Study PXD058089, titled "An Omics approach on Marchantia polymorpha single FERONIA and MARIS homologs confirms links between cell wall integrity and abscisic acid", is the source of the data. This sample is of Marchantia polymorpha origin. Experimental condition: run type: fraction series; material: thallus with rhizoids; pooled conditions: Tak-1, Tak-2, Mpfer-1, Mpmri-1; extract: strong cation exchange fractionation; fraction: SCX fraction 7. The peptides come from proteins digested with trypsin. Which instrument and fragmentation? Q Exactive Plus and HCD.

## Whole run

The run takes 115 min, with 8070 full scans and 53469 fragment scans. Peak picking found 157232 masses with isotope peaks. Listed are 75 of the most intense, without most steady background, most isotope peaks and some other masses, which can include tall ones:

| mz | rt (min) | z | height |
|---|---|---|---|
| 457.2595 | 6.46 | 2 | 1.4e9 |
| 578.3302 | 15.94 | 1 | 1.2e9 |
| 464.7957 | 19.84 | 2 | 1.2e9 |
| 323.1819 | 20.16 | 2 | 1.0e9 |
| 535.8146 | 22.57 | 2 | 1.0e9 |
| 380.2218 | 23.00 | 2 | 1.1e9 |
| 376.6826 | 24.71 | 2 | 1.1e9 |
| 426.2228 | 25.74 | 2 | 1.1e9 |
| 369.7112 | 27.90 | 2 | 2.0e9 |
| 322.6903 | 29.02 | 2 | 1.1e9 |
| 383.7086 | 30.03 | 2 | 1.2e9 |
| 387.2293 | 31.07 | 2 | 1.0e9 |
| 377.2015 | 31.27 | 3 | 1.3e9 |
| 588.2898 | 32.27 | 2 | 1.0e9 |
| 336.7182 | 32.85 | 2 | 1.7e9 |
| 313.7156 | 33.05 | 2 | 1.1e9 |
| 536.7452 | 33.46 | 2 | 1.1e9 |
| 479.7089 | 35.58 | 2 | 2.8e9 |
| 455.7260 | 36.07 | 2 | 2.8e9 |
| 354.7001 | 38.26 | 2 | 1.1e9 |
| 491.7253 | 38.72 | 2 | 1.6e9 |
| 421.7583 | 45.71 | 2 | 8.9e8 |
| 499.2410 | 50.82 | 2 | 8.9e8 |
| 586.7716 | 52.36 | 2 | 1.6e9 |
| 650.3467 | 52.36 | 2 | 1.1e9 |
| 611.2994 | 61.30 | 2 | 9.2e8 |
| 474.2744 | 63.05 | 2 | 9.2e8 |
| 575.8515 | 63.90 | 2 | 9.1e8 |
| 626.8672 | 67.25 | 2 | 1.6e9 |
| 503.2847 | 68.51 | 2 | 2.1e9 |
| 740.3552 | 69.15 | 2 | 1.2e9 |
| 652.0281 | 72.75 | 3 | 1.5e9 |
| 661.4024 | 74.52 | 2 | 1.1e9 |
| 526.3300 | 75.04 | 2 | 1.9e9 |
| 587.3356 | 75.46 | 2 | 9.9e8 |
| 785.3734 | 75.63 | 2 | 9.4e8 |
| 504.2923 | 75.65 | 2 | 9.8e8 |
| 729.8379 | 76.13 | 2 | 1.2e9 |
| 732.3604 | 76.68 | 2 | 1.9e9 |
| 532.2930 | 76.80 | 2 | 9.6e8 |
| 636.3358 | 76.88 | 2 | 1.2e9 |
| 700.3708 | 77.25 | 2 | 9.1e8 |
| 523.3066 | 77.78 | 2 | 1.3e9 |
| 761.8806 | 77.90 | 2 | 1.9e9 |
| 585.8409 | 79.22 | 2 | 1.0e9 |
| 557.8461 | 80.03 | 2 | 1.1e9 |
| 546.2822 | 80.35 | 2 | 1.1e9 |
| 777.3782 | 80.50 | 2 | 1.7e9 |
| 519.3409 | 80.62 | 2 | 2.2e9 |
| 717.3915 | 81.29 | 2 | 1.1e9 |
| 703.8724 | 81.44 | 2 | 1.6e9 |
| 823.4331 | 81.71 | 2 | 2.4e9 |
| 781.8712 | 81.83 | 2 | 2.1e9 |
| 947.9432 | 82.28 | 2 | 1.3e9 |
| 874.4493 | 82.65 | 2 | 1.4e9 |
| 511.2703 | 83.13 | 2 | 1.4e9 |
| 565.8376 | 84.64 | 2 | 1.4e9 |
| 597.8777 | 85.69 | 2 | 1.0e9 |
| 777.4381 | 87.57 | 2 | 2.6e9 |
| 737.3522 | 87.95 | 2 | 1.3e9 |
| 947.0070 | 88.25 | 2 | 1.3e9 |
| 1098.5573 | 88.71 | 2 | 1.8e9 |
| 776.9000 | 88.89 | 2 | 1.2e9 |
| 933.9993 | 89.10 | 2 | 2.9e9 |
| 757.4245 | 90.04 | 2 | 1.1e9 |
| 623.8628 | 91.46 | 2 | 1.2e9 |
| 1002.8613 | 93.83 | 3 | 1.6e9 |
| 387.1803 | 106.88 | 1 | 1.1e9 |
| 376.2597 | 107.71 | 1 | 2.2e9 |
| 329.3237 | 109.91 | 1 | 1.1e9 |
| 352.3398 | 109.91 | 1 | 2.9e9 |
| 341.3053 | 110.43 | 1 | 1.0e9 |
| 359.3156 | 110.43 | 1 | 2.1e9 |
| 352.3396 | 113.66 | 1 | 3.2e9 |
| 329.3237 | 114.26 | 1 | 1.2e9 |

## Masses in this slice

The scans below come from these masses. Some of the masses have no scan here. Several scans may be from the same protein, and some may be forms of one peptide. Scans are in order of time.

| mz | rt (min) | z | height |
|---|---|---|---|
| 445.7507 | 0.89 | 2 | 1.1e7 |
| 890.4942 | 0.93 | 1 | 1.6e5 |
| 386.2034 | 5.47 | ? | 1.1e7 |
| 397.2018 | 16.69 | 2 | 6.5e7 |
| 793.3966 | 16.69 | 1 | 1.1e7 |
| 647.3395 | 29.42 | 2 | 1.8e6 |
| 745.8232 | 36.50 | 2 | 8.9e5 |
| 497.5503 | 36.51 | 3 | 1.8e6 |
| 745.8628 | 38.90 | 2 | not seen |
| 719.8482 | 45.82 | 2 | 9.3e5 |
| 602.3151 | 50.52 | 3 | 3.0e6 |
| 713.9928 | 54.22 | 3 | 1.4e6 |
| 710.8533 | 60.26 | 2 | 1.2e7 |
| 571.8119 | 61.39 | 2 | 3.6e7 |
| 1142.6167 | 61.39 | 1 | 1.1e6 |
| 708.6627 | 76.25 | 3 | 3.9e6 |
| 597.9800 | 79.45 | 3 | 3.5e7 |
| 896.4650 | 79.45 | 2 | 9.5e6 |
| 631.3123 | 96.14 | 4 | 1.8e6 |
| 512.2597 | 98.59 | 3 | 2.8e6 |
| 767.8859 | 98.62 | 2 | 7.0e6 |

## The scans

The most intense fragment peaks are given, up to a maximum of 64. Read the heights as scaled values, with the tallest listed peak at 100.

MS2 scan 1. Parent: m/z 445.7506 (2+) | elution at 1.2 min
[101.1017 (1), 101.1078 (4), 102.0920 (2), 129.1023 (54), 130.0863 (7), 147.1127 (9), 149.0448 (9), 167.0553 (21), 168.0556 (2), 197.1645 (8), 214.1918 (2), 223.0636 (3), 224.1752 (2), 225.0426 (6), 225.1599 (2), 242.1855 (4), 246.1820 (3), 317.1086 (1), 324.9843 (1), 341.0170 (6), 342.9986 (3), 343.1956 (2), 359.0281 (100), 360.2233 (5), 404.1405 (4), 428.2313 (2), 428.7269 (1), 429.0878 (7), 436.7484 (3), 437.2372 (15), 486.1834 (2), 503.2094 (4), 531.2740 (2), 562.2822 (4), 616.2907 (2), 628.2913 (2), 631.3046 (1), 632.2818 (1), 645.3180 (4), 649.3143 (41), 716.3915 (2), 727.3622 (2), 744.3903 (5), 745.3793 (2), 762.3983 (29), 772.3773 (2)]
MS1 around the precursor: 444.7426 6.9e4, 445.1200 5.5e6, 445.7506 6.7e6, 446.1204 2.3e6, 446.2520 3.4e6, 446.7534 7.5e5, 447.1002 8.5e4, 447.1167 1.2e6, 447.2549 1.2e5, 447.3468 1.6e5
Likeliest peptide: KLSSDNVK, probability 0.99
Interpreted peaks:
mz,ion
147.11,y1
246.18,y2
360.22,y3
562.28,y5
649.31,y6
762.40,y7
242.19,b2
531.27,b5
645.32,b6
744.39,b7
129.10,y1-H2O
130.09,y1-NH3
343.20,y3-NH3
631.30,y6-H2O
632.28,y6-NH3
224.18,b2-H2O
225.16,b2-NH3
628.29,b6-NH3
727.36,b7-NH3
101.11,a1
214.19,a2
716.39,a7
436.75,precursor-H2O^2
437.24,precursor-NH3^2
317.11,int(SDN)
404.14,int(SSDN)

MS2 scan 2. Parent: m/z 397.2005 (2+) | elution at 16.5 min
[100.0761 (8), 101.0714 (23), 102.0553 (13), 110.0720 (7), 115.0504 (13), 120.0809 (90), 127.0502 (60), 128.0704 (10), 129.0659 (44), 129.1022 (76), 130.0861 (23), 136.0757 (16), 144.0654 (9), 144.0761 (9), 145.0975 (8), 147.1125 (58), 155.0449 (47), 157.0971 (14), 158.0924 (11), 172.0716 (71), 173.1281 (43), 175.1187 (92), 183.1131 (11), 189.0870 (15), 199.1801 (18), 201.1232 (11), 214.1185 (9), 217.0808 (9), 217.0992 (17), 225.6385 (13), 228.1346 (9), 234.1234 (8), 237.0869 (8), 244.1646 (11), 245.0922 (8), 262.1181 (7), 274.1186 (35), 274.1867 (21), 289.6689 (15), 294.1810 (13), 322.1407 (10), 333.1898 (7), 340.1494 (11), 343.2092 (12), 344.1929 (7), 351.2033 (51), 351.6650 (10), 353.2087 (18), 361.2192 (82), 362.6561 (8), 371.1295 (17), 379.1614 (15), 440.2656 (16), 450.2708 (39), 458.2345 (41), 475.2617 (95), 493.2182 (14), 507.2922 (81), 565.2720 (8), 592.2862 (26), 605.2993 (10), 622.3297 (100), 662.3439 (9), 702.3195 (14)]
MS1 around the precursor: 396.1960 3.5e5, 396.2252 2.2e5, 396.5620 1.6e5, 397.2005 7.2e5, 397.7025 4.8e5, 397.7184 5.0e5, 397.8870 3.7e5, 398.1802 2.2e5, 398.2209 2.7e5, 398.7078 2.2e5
Likeliest peptide: GNFNSVR, probability 0.99
Interpreted peaks:
mz,ion
175.12,y1
274.19,y2
361.22,y3
475.26,y4
622.33,y5
172.07,b2
158.09,y1-NH3
343.21,y3-H2O
344.19,y3-NH3
458.23,y4-NH3
605.30,y5-NH3
155.04,b2-NH3
144.08,a2
234.12,int(NF-CO)
262.12,int(NF)
120.08,imm(F)

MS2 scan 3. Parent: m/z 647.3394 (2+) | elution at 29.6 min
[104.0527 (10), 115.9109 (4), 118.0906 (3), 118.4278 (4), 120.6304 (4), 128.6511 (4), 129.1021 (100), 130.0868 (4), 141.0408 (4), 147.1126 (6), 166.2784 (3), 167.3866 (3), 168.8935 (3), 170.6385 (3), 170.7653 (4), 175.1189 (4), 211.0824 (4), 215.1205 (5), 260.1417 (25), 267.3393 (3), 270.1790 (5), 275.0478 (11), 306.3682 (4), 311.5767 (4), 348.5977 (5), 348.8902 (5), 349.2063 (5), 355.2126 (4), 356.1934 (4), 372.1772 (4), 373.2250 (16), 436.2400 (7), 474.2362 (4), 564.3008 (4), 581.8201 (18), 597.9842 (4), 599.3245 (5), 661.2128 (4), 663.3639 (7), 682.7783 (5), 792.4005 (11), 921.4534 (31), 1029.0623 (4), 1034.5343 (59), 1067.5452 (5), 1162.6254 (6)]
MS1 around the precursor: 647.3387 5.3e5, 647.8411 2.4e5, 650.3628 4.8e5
Likeliest peptide: MKIEEVQSTTK, probability 0.99
Interpreted peaks:
mz,ion
147.11,y1
349.21,y3
436.24,y4
564.30,y5
663.36,y6
792.40,y7
921.45,y8
1034.53,y9
1162.63,y10
581.82,y10^2
260.14,b2
373.23,b3
129.10,y1-H2O
130.09,y1-NH3
355.21,b3-H2O
356.19,b3-NH3
372.18,int(IEE)
104.05,imm(M)

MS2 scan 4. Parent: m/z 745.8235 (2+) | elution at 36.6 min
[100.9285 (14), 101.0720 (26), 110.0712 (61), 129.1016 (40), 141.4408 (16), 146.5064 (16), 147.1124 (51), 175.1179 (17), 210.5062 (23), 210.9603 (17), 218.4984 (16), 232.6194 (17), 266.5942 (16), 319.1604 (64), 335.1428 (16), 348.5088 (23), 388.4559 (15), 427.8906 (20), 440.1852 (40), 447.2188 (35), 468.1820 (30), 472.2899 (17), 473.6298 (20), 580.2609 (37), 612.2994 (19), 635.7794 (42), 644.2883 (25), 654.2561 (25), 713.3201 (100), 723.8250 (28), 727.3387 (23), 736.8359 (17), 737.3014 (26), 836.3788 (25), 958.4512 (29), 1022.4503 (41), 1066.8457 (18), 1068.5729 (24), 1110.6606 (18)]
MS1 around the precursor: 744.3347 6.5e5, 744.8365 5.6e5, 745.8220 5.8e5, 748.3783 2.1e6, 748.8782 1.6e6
Likeliest peptide: SDQHWM[+15.9949]ELQGDK isolated at M+1, probability 0.99
Interpreted peaks:
mz,ion
147.11,y1
319.16,y3
447.22,y4
836.38,y7
1022.45,y8
580.26,y9^2
644.29,y10^2
468.18,b4
654.26,b5
129.10,y1-H2O
635.78,y10-NH3^2
737.30,b6-CH4SO
440.19,a4
713.32,precursor-CH4SO^2
101.07,imm(Q)
110.07,imm(H)

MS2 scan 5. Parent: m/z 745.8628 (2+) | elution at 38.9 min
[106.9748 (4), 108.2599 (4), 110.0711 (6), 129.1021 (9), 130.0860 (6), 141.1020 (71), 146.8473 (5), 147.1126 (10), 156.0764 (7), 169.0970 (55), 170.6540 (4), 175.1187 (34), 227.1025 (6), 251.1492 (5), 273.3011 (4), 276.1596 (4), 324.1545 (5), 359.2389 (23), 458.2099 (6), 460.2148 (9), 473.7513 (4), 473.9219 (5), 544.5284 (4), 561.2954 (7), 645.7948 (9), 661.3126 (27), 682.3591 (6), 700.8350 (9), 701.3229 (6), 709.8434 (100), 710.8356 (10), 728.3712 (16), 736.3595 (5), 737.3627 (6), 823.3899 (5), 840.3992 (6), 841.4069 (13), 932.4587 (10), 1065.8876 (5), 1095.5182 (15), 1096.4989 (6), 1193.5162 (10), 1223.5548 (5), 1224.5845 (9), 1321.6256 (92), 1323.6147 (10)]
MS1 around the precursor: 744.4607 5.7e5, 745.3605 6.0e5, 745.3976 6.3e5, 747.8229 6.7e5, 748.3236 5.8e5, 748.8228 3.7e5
Likeliest peptide: APPEYELEREEK isolated at M+1, probability 0.99
Interpreted peaks:
mz,ion
147.11,y1
276.16,y2
561.30,y4
932.46,y7
1095.52,y8
1224.58,y9
1321.63,y10
661.31,y10^2
709.84,y11^2
169.10,b2
129.10,y1-H2O
130.09,y1-NH3
700.84,y11-H2O^2
701.32,y11-NH3^2
141.10,a2
736.36,precursor-H2O^2
227.10,int(PE)
324.15,int(PPE)

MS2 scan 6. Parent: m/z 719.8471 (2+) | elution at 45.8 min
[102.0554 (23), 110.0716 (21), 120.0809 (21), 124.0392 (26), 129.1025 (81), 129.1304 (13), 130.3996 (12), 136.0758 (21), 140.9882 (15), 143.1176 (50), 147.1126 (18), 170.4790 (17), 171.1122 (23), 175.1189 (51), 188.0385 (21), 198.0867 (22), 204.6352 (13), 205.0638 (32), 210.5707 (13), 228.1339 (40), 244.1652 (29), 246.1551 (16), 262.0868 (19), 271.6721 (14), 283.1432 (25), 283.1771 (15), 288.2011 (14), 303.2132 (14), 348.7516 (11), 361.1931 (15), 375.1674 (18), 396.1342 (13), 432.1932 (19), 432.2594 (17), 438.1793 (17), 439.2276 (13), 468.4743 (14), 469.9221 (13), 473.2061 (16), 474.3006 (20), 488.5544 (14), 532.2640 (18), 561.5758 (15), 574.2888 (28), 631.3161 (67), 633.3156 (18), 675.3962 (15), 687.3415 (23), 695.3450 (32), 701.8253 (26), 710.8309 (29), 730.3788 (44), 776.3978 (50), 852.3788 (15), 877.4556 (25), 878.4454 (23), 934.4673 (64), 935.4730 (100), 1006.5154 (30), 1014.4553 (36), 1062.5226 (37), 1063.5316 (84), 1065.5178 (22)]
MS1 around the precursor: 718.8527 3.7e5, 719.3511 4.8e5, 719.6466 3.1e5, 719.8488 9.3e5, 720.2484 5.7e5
Likeliest peptide: AVGM[+15.9949]GAGFVGQEAAR isolated at M+2, probability 0.90
Interpreted peaks:
mz,ion
175.12,y1
246.16,y2
574.29,y5
631.32,y6
730.38,y7
877.46,y8
439.23,y8^2
934.47,y9
1062.52,y11
171.11,b2
228.13,b3
375.17,b4
432.19,b5
143.12,a2
262.09,int(GM[+15.9949]G)
102.06,imm(E)
120.08,imm(F)
935.47,y9 isotope
1063.53,y11 isotope

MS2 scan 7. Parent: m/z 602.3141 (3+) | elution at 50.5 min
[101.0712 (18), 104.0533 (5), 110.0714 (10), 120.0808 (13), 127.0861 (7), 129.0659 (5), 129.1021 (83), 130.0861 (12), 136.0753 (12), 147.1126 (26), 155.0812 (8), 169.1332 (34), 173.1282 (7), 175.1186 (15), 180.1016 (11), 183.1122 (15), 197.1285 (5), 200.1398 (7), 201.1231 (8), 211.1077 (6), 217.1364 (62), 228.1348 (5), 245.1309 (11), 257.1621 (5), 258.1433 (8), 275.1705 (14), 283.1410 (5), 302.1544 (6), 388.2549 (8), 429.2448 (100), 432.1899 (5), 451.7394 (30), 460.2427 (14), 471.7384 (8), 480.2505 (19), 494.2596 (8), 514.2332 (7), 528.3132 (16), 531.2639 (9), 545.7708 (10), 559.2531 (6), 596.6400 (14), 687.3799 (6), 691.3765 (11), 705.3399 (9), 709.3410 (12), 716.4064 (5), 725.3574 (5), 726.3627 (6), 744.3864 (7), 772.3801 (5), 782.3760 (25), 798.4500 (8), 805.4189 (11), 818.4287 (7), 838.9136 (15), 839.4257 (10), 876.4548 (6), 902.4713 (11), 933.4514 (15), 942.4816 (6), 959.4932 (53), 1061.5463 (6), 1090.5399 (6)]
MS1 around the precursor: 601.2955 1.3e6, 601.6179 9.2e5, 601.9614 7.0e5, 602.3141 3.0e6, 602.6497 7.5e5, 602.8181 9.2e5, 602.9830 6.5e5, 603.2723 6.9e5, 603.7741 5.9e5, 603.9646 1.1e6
Likeliest peptide: KLSSDNVKDLSDDIQK, probability 0.99
Interpreted peaks:
mz,ion
147.11,y1
275.17,y2
388.25,y3
705.34,y6
818.43,y7
933.45,y8
1061.55,y9
782.38,y14^2
838.91,y15^2
744.39,b7
494.26,b9^2
709.34,b13^2
129.10,y1-H2O
130.09,y1-NH3
257.16,y2-H2O
258.14,y2-NH3
596.64,precursor-NH3^3
101.07,imm(Q)

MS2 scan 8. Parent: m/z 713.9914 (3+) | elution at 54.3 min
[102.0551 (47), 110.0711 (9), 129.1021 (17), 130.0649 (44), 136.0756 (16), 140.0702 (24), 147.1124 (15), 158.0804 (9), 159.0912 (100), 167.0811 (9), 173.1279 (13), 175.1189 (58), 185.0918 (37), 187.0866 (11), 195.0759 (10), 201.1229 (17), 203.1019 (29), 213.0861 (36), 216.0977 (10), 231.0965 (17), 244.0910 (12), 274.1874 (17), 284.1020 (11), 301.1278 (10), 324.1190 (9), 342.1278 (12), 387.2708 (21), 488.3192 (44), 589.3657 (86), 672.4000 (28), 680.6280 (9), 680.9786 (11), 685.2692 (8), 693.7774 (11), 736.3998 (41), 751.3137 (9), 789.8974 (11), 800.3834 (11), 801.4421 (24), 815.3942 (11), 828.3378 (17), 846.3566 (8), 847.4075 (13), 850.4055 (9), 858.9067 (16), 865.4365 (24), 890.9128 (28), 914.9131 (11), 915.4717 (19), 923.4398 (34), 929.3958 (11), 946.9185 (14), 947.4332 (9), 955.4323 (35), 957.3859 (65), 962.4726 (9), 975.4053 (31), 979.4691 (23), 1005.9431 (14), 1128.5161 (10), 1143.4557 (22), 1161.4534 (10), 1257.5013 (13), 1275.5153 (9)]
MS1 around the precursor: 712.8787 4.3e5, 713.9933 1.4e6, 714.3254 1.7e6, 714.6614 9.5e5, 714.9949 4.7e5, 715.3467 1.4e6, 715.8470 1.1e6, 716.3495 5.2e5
Likeliest peptide: ETESDRQEWNEM[+15.9949]TTLVR, probability 0.99
Interpreted peaks:
mz,ion
175.12,y1
274.19,y2
387.27,y3
488.32,y4
589.37,y5
736.40,y6
865.44,y7
979.47,y8
789.90,y12^2
847.41,y13^2
890.91,y14^2
955.43,y15^2
1005.94,y16^2
231.10,b2
846.36,b7
975.41,b8
1275.52,b10
672.40,y6-CH4SO
801.44,y7-CH4SO
962.47,y8-NH3
923.44,y15-CH4SO^2
946.92,y15-NH3^2
213.09,b2-H2O
342.13,b3-H2O
828.34,b7-H2O
957.39,b8-H2O
1143.46,b9-H2O
1257.50,b10-H2O
693.78,b11-H2O^2
102.06,a1
203.10,a2
216.10,int(NE-CO)
244.09,int(NE)
301.13,int(WN)
159.09,imm(W)

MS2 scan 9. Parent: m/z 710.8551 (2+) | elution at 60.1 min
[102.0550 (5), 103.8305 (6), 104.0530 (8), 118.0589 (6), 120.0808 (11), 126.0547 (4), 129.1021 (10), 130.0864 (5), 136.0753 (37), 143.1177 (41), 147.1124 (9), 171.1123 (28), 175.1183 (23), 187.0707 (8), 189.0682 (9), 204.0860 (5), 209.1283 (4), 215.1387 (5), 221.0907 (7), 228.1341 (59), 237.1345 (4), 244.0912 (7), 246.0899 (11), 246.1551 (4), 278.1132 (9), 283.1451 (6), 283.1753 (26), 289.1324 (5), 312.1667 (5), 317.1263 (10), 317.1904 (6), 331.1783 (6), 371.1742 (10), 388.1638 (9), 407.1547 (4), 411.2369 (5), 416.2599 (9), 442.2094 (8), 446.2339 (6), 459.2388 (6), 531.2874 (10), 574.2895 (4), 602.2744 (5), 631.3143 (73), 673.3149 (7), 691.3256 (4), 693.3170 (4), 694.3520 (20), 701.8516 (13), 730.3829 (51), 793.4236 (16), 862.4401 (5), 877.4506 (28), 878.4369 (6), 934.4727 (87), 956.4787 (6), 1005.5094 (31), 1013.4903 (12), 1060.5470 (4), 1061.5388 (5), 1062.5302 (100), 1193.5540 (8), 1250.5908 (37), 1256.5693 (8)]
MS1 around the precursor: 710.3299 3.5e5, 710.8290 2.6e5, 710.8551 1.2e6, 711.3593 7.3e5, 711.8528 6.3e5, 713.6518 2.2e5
Likeliest peptide: AVGMGAGFVGQEAAR, probability 0.99
Interpreted peaks:
mz,ion
175.12,y1
246.16,y2
317.19,y3
446.23,y4
574.29,y5
631.31,y6
730.38,y7
877.45,y8
934.47,y9
1005.51,y10
1062.53,y11
1250.59,y13
171.11,b2
228.13,b3
691.33,b8
673.31,b8-H2O
143.12,a2
701.85,precursor-H2O^2
189.07,int(GM)
246.09,int(GMG)
317.13,int(GMGA)
102.06,imm(E)
104.05,imm(M)
120.08,imm(F)

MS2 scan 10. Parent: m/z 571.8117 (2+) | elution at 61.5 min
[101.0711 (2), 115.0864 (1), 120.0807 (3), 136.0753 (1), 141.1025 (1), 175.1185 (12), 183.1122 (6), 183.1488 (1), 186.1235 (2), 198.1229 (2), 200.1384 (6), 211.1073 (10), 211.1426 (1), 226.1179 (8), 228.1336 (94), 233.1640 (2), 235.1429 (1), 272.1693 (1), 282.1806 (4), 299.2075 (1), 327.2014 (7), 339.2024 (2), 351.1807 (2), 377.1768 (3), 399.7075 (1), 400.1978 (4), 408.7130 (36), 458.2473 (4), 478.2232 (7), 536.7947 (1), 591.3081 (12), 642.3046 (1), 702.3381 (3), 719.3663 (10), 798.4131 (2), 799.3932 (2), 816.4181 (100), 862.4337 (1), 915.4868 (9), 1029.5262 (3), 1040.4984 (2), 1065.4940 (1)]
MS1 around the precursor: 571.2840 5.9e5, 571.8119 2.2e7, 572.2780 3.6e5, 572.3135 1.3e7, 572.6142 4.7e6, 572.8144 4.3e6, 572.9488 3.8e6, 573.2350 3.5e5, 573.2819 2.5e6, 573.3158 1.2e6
Likeliest peptide: LNVPQLTSDR, probability 0.99
Interpreted peaks:
mz,ion
175.12,y1
377.18,y3
478.22,y4
591.31,y5
719.37,y6
816.42,y7
408.71,y7^2
915.49,y8
458.25,y8^2
1029.53,y9
228.13,b2
327.20,b3
702.34,y6-NH3
351.18,y6-H2O^2
798.41,y7-H2O
799.39,y7-NH3
399.71,y7-H2O^2
400.20,y7-NH3^2
211.11,b2-NH3
200.14,a2
299.21,a3
198.12,int(PQ-CO)
226.12,int(PQ)
339.20,int(PQL)
642.30,int(PQLTSD)
101.07,imm(Q)

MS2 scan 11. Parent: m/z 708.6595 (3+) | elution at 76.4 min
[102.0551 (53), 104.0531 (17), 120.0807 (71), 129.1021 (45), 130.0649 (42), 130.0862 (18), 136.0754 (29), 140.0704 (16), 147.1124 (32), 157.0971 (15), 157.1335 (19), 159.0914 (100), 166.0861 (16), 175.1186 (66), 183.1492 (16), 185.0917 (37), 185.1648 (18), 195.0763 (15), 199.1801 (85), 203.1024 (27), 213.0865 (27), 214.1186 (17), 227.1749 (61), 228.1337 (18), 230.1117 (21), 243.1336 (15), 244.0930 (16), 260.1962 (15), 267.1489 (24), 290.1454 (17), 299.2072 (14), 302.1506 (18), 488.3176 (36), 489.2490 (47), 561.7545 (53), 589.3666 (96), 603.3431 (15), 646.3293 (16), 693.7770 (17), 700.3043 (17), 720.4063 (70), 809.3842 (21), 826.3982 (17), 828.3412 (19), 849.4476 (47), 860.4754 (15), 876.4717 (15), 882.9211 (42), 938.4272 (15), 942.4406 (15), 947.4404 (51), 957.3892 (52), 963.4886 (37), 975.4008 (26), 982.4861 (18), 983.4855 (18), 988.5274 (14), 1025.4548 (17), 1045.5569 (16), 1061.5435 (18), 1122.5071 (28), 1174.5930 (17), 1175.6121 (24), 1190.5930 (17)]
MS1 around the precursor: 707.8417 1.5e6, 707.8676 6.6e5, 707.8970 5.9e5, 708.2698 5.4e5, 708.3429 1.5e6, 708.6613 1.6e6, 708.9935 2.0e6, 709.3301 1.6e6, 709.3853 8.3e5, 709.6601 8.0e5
Relative to scan 8, the neutral mass is about 16.00 Da lighter. Recurring here: scan 8's b8, y1, y4 and y5. Shifted by that mass, divided by the ion's charge: that scan's y6 to 720.41, y7 to 849.45, y8 to 963.49, y14^2 to 882.92, y15^2 to 947.44.
Likeliest peptide: ETESDRQEWNEMTTLVR, probability 0.99
Interpreted peaks:
mz,ion
175.12,y1
488.32,y4
589.37,y5
720.41,y6
849.45,y7
963.49,y8
882.92,y14^2
947.44,y15^2
975.40,b8
938.43,y15-H2O^2
213.09,b2-H2O
828.34,b7-H2O
957.39,b8-H2O
693.78,b11-H2O^2
102.06,a1
203.10,a2
244.09,int(NE)
104.05,imm(M)
159.09,imm(W)

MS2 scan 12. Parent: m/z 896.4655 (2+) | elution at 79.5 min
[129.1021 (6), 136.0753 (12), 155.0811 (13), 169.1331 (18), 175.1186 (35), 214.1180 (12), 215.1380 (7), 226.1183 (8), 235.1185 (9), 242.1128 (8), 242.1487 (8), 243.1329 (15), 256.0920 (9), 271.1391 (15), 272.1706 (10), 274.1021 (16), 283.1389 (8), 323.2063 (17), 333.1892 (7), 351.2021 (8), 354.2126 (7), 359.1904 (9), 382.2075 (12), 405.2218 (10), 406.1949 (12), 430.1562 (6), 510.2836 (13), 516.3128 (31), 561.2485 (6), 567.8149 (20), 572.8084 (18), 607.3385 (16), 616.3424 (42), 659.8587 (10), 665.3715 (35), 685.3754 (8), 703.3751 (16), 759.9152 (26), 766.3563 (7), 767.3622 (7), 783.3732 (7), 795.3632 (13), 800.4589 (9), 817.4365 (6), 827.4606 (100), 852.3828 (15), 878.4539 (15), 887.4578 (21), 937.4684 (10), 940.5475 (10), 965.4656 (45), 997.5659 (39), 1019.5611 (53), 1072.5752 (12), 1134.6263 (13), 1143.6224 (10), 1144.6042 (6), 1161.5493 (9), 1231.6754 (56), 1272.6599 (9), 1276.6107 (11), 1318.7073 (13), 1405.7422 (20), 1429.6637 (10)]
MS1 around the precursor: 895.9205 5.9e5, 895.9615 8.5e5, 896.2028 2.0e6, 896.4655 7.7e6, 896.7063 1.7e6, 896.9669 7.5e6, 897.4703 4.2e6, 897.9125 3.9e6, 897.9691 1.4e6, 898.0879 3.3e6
Likeliest peptide: GTDISSPHGIPVDLLDR, probability 0.99
Interpreted peaks:
mz,ion
175.12,y1
516.31,y4
827.46,y7
940.55,y8
997.57,y9
1134.63,y10
567.81,y10^2
1231.68,y11
616.34,y11^2
1318.71,y12
659.86,y12^2
1405.74,y13
703.38,y13^2
759.92,y14^2
817.44,y15^2
274.10,b3
561.25,b6
795.36,b8
852.38,b9
965.47,b10
1276.61,b13
607.34,y11-H2O^2
256.09,b3-H2O
767.36,a8
937.47,a10
887.46,precursor-H2O^2
235.12,int(PH)
405.22,int(PHGI)

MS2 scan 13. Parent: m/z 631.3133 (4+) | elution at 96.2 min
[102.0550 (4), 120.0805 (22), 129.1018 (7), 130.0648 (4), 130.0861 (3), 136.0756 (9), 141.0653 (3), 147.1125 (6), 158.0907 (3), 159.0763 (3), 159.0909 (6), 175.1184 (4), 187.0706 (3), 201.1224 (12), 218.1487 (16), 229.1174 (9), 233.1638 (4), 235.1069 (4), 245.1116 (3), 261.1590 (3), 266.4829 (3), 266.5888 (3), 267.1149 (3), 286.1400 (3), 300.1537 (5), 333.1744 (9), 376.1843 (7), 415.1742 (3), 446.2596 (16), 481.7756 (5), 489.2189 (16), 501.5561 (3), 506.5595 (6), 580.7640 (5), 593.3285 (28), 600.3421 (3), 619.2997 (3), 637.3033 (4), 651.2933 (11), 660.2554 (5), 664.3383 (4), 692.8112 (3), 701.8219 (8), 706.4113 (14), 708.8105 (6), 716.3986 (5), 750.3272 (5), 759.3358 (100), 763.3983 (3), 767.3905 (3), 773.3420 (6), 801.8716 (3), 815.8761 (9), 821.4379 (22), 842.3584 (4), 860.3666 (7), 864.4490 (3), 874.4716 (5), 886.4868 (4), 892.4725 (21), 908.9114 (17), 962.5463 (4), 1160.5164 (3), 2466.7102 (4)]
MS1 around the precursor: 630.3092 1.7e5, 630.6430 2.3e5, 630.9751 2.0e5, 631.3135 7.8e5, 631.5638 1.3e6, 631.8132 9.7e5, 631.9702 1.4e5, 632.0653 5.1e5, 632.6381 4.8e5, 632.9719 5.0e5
Likeliest peptide: TN[+0.9840]GRDDISKGDLEDIADLFLDAK, probability 0.90
Interpreted peaks:
mz,ion
147.11,y1
218.15,y2
333.17,y3
446.26,y4
593.33,y5
706.41,y6
821.44,y7
892.47,y8
660.26,b6
773.34,b7
860.37,b8
1160.52,b11
580.76,b11^2
637.30,b12^2
701.82,b13^2
759.34,b14^2
506.56,b14^3
815.88,b15^2
908.91,b17^2
129.10,y1-H2O
130.09,y1-NH3
201.12,y2-NH3
874.47,y8-H2O
842.36,b8-H2O
692.81,b13-H2O^2
750.33,b14-H2O^2
159.08,int(AD-CO)
187.07,int(AD)
229.12,int(DI)
233.16,int(LF-CO)
261.16,int(LF)
286.14,int(GDL)
300.15,int(DIA)
376.18,int(DLF)
102.06,imm(E)
120.08,imm(F)

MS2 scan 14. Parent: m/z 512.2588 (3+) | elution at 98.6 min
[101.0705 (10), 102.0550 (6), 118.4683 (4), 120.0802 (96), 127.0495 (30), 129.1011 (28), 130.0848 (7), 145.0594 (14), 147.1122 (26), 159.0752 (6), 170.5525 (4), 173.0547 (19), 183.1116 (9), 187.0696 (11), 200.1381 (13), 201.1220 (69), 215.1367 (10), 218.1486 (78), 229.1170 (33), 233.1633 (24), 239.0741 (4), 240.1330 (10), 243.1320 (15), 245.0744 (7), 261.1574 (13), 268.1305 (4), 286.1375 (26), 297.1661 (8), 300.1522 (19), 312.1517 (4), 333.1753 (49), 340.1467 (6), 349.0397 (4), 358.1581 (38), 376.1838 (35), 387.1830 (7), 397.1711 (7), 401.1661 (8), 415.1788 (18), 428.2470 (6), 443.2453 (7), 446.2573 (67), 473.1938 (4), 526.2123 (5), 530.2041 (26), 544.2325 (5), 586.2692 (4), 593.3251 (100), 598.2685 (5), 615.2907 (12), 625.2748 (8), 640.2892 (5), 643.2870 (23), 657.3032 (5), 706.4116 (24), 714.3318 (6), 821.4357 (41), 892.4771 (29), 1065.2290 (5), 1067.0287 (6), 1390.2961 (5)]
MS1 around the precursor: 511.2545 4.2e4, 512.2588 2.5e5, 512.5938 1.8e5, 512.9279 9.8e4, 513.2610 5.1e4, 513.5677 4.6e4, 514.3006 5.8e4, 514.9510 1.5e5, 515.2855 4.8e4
Relative to scan 13, this peptide measures about 987.47 Da lighter. The peaks in common include that scan's y1, y2, y3, y4, y5, y6, y7 and y8.
Likeliest peptide: GDLEDIADLFLDAK, probability 0.99
Interpreted peaks:
mz,ion
147.11,y1
218.15,y2
333.18,y3
446.26,y4
593.33,y5
297.17,y5^2
706.41,y6
821.44,y7
892.48,y8
173.05,b2
286.14,b3
415.18,b4
530.20,b5
643.29,b6
714.33,b7
129.10,y1-H2O
130.08,y1-NH3
200.14,y2-H2O
201.12,y2-NH3
428.25,y4-H2O
268.13,b3-H2O
397.17,b4-H2O
625.27,b6-H2O
145.06,a2
387.18,a4
615.29,a6
159.08,int(AD-CO)
187.07,int(AD)
215.14,int(LE-CO)
229.12,int(DL)
233.16,int(LF-CO)
243.13,int(LE)
245.07,int(ED)
261.16,int(LF)
300.15,int(DIA)
340.15,int(DLE-H2O)
358.16,int(DLE)
376.18,int(DLF)
102.06,imm(E)
120.08,imm(F)

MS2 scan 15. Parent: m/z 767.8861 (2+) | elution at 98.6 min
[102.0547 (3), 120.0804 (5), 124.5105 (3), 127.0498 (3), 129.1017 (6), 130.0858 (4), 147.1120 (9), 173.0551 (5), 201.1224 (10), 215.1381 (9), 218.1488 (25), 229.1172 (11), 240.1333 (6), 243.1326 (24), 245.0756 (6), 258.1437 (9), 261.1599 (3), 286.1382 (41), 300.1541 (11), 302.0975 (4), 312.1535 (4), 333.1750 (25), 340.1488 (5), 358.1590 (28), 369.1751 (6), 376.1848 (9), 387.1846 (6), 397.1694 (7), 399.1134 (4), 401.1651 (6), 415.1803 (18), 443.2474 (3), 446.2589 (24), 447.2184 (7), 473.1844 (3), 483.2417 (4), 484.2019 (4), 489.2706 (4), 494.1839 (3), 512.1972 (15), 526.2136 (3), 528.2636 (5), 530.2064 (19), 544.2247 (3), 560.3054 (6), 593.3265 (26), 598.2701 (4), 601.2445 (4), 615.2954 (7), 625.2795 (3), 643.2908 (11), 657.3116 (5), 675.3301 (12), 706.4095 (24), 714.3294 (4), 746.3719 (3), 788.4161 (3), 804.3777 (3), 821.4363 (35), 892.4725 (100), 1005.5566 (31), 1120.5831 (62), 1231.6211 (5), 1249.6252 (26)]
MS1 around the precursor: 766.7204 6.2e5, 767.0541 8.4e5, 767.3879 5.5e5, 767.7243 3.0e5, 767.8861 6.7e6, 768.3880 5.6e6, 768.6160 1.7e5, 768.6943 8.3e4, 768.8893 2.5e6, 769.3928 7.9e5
Same neutral mass as scan 14, in a different charge state and at about the same time. Shared peaks include that scan's y1, y2, y3, y4, y5, y6, y7 and y8.
Likeliest peptide: GDLEDIADLFLDAK, probability 0.99
Interpreted peaks:
mz,ion
147.11,y1
218.15,y2
333.18,y3
446.26,y4
593.33,y5
706.41,y6
821.44,y7
892.47,y8
1005.56,y9
1120.58,y10
1249.63,y11
173.06,b2
286.14,b3
415.18,b4
530.21,b5
643.29,b6
714.33,b7
129.10,y1-H2O
130.09,y1-NH3
201.12,y2-NH3
1231.62,y11-H2O
397.17,b4-H2O
512.20,b5-H2O
625.28,b6-H2O
258.14,a3
387.18,a4
615.30,a6
215.14,int(LE-CO)
229.12,int(DL)
243.13,int(LE)
245.08,int(ED)
261.16,int(LF)
300.15,int(DIA)
340.15,int(DLE-H2O)
358.16,int(DLE)
376.18,int(DLF)
447.22,int(ADLF)
473.18,int(DLED)
489.27,int(DLFL)
102.05,imm(E)
120.08,imm(F)

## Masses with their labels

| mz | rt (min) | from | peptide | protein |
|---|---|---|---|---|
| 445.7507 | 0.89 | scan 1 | KLSSDNVK | Ribosome-recycling factor, chloroplastic (A0AAF6BI55) |
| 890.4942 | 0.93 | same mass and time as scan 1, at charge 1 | KLSSDNVK | Ribosome-recycling factor, chloroplastic (A0AAF6BI55) |
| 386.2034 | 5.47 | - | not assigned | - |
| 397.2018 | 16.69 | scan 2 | GNFNSVR | Ribosome-recycling factor, chloroplastic (A0AAF6BI55) |
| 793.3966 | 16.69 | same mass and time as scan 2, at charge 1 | GNFNSVR | Ribosome-recycling factor, chloroplastic (A0AAF6BI55) |
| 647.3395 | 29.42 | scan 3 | MKIEEVQSTTK | RuvB-like helicase (A0A176W4Q7) |
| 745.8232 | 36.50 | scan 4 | SDQHWM[+15.9949]ELQGDK isolated at M+1 | Methyltransferase (A0AAF6BMI8) |
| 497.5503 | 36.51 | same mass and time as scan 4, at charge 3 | SDQHWM[+15.9949]ELQGDK isolated at M+1 | Methyltransferase (A0AAF6BMI8) |
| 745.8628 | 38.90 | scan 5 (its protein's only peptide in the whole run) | APPEYELEREEK isolated at M+1 | UspA domain-containing protein (A0AAF6BJ75) (rests on one peptide) |
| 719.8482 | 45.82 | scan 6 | AVGM[+15.9949]GAGFVGQEAAR isolated at M+2 | RuvB-like helicase (A0A176W4Q7) |
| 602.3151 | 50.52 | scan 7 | KLSSDNVKDLSDDIQK | Ribosome-recycling factor, chloroplastic (A0AAF6BI55) |
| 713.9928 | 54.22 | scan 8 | ETESDRQEWNEM[+15.9949]TTLVR | Methyltransferase (A0AAF6BMI8) |
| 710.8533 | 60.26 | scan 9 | AVGMGAGFVGQEAAR | RuvB-like helicase (A0A176W4Q7) |
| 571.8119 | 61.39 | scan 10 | LNVPQLTSDR | Ribosome-recycling factor, chloroplastic (A0AAF6BI55) |
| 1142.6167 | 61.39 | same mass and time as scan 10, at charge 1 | LNVPQLTSDR | Ribosome-recycling factor, chloroplastic (A0AAF6BI55) |
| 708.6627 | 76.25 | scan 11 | ETESDRQEWNEMTTLVR | Methyltransferase (A0AAF6BMI8) |
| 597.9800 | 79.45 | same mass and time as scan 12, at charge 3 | GTDISSPHGIPVDLLDR | RuvB-like helicase (A0A176W4Q7) |
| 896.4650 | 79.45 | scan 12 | GTDISSPHGIPVDLLDR | RuvB-like helicase (A0A176W4Q7) |
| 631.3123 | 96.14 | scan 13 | TN[+0.9840]GRDDISKGDLEDIADLFLDAK | RuvB-like helicase (A0A176W4Q7) |
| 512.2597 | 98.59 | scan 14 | GDLEDIADLFLDAK | RuvB-like helicase (A0A176W4Q7) |
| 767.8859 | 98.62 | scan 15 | GDLEDIADLFLDAK | RuvB-like helicase (A0A176W4Q7) |

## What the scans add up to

- Scans 1, 2, 7 and 10: 4 peptides of Ribosome-recycling factor, chloroplastic (Mp_5g14000, A0AAF6BI55). These scans cover residues 126-132, 204-213 and 251-266 of its 289 residues.
- Scans 3, 6, 9, 12, 13, 14 and 15: 5 peptides of RuvB-like helicase (AXG93_2646s1170, A0A176W4Q7). These scans cover residues 1-11, 32-46, 340-356 and 418-440 of its 456 residues.
- Scans 4, 8 and 11: 2 peptides of Methyltransferase (Mp_6g01780, A0AAF6BMI8). These scans cover residues 240-251 and 396-412 of its 686 residues.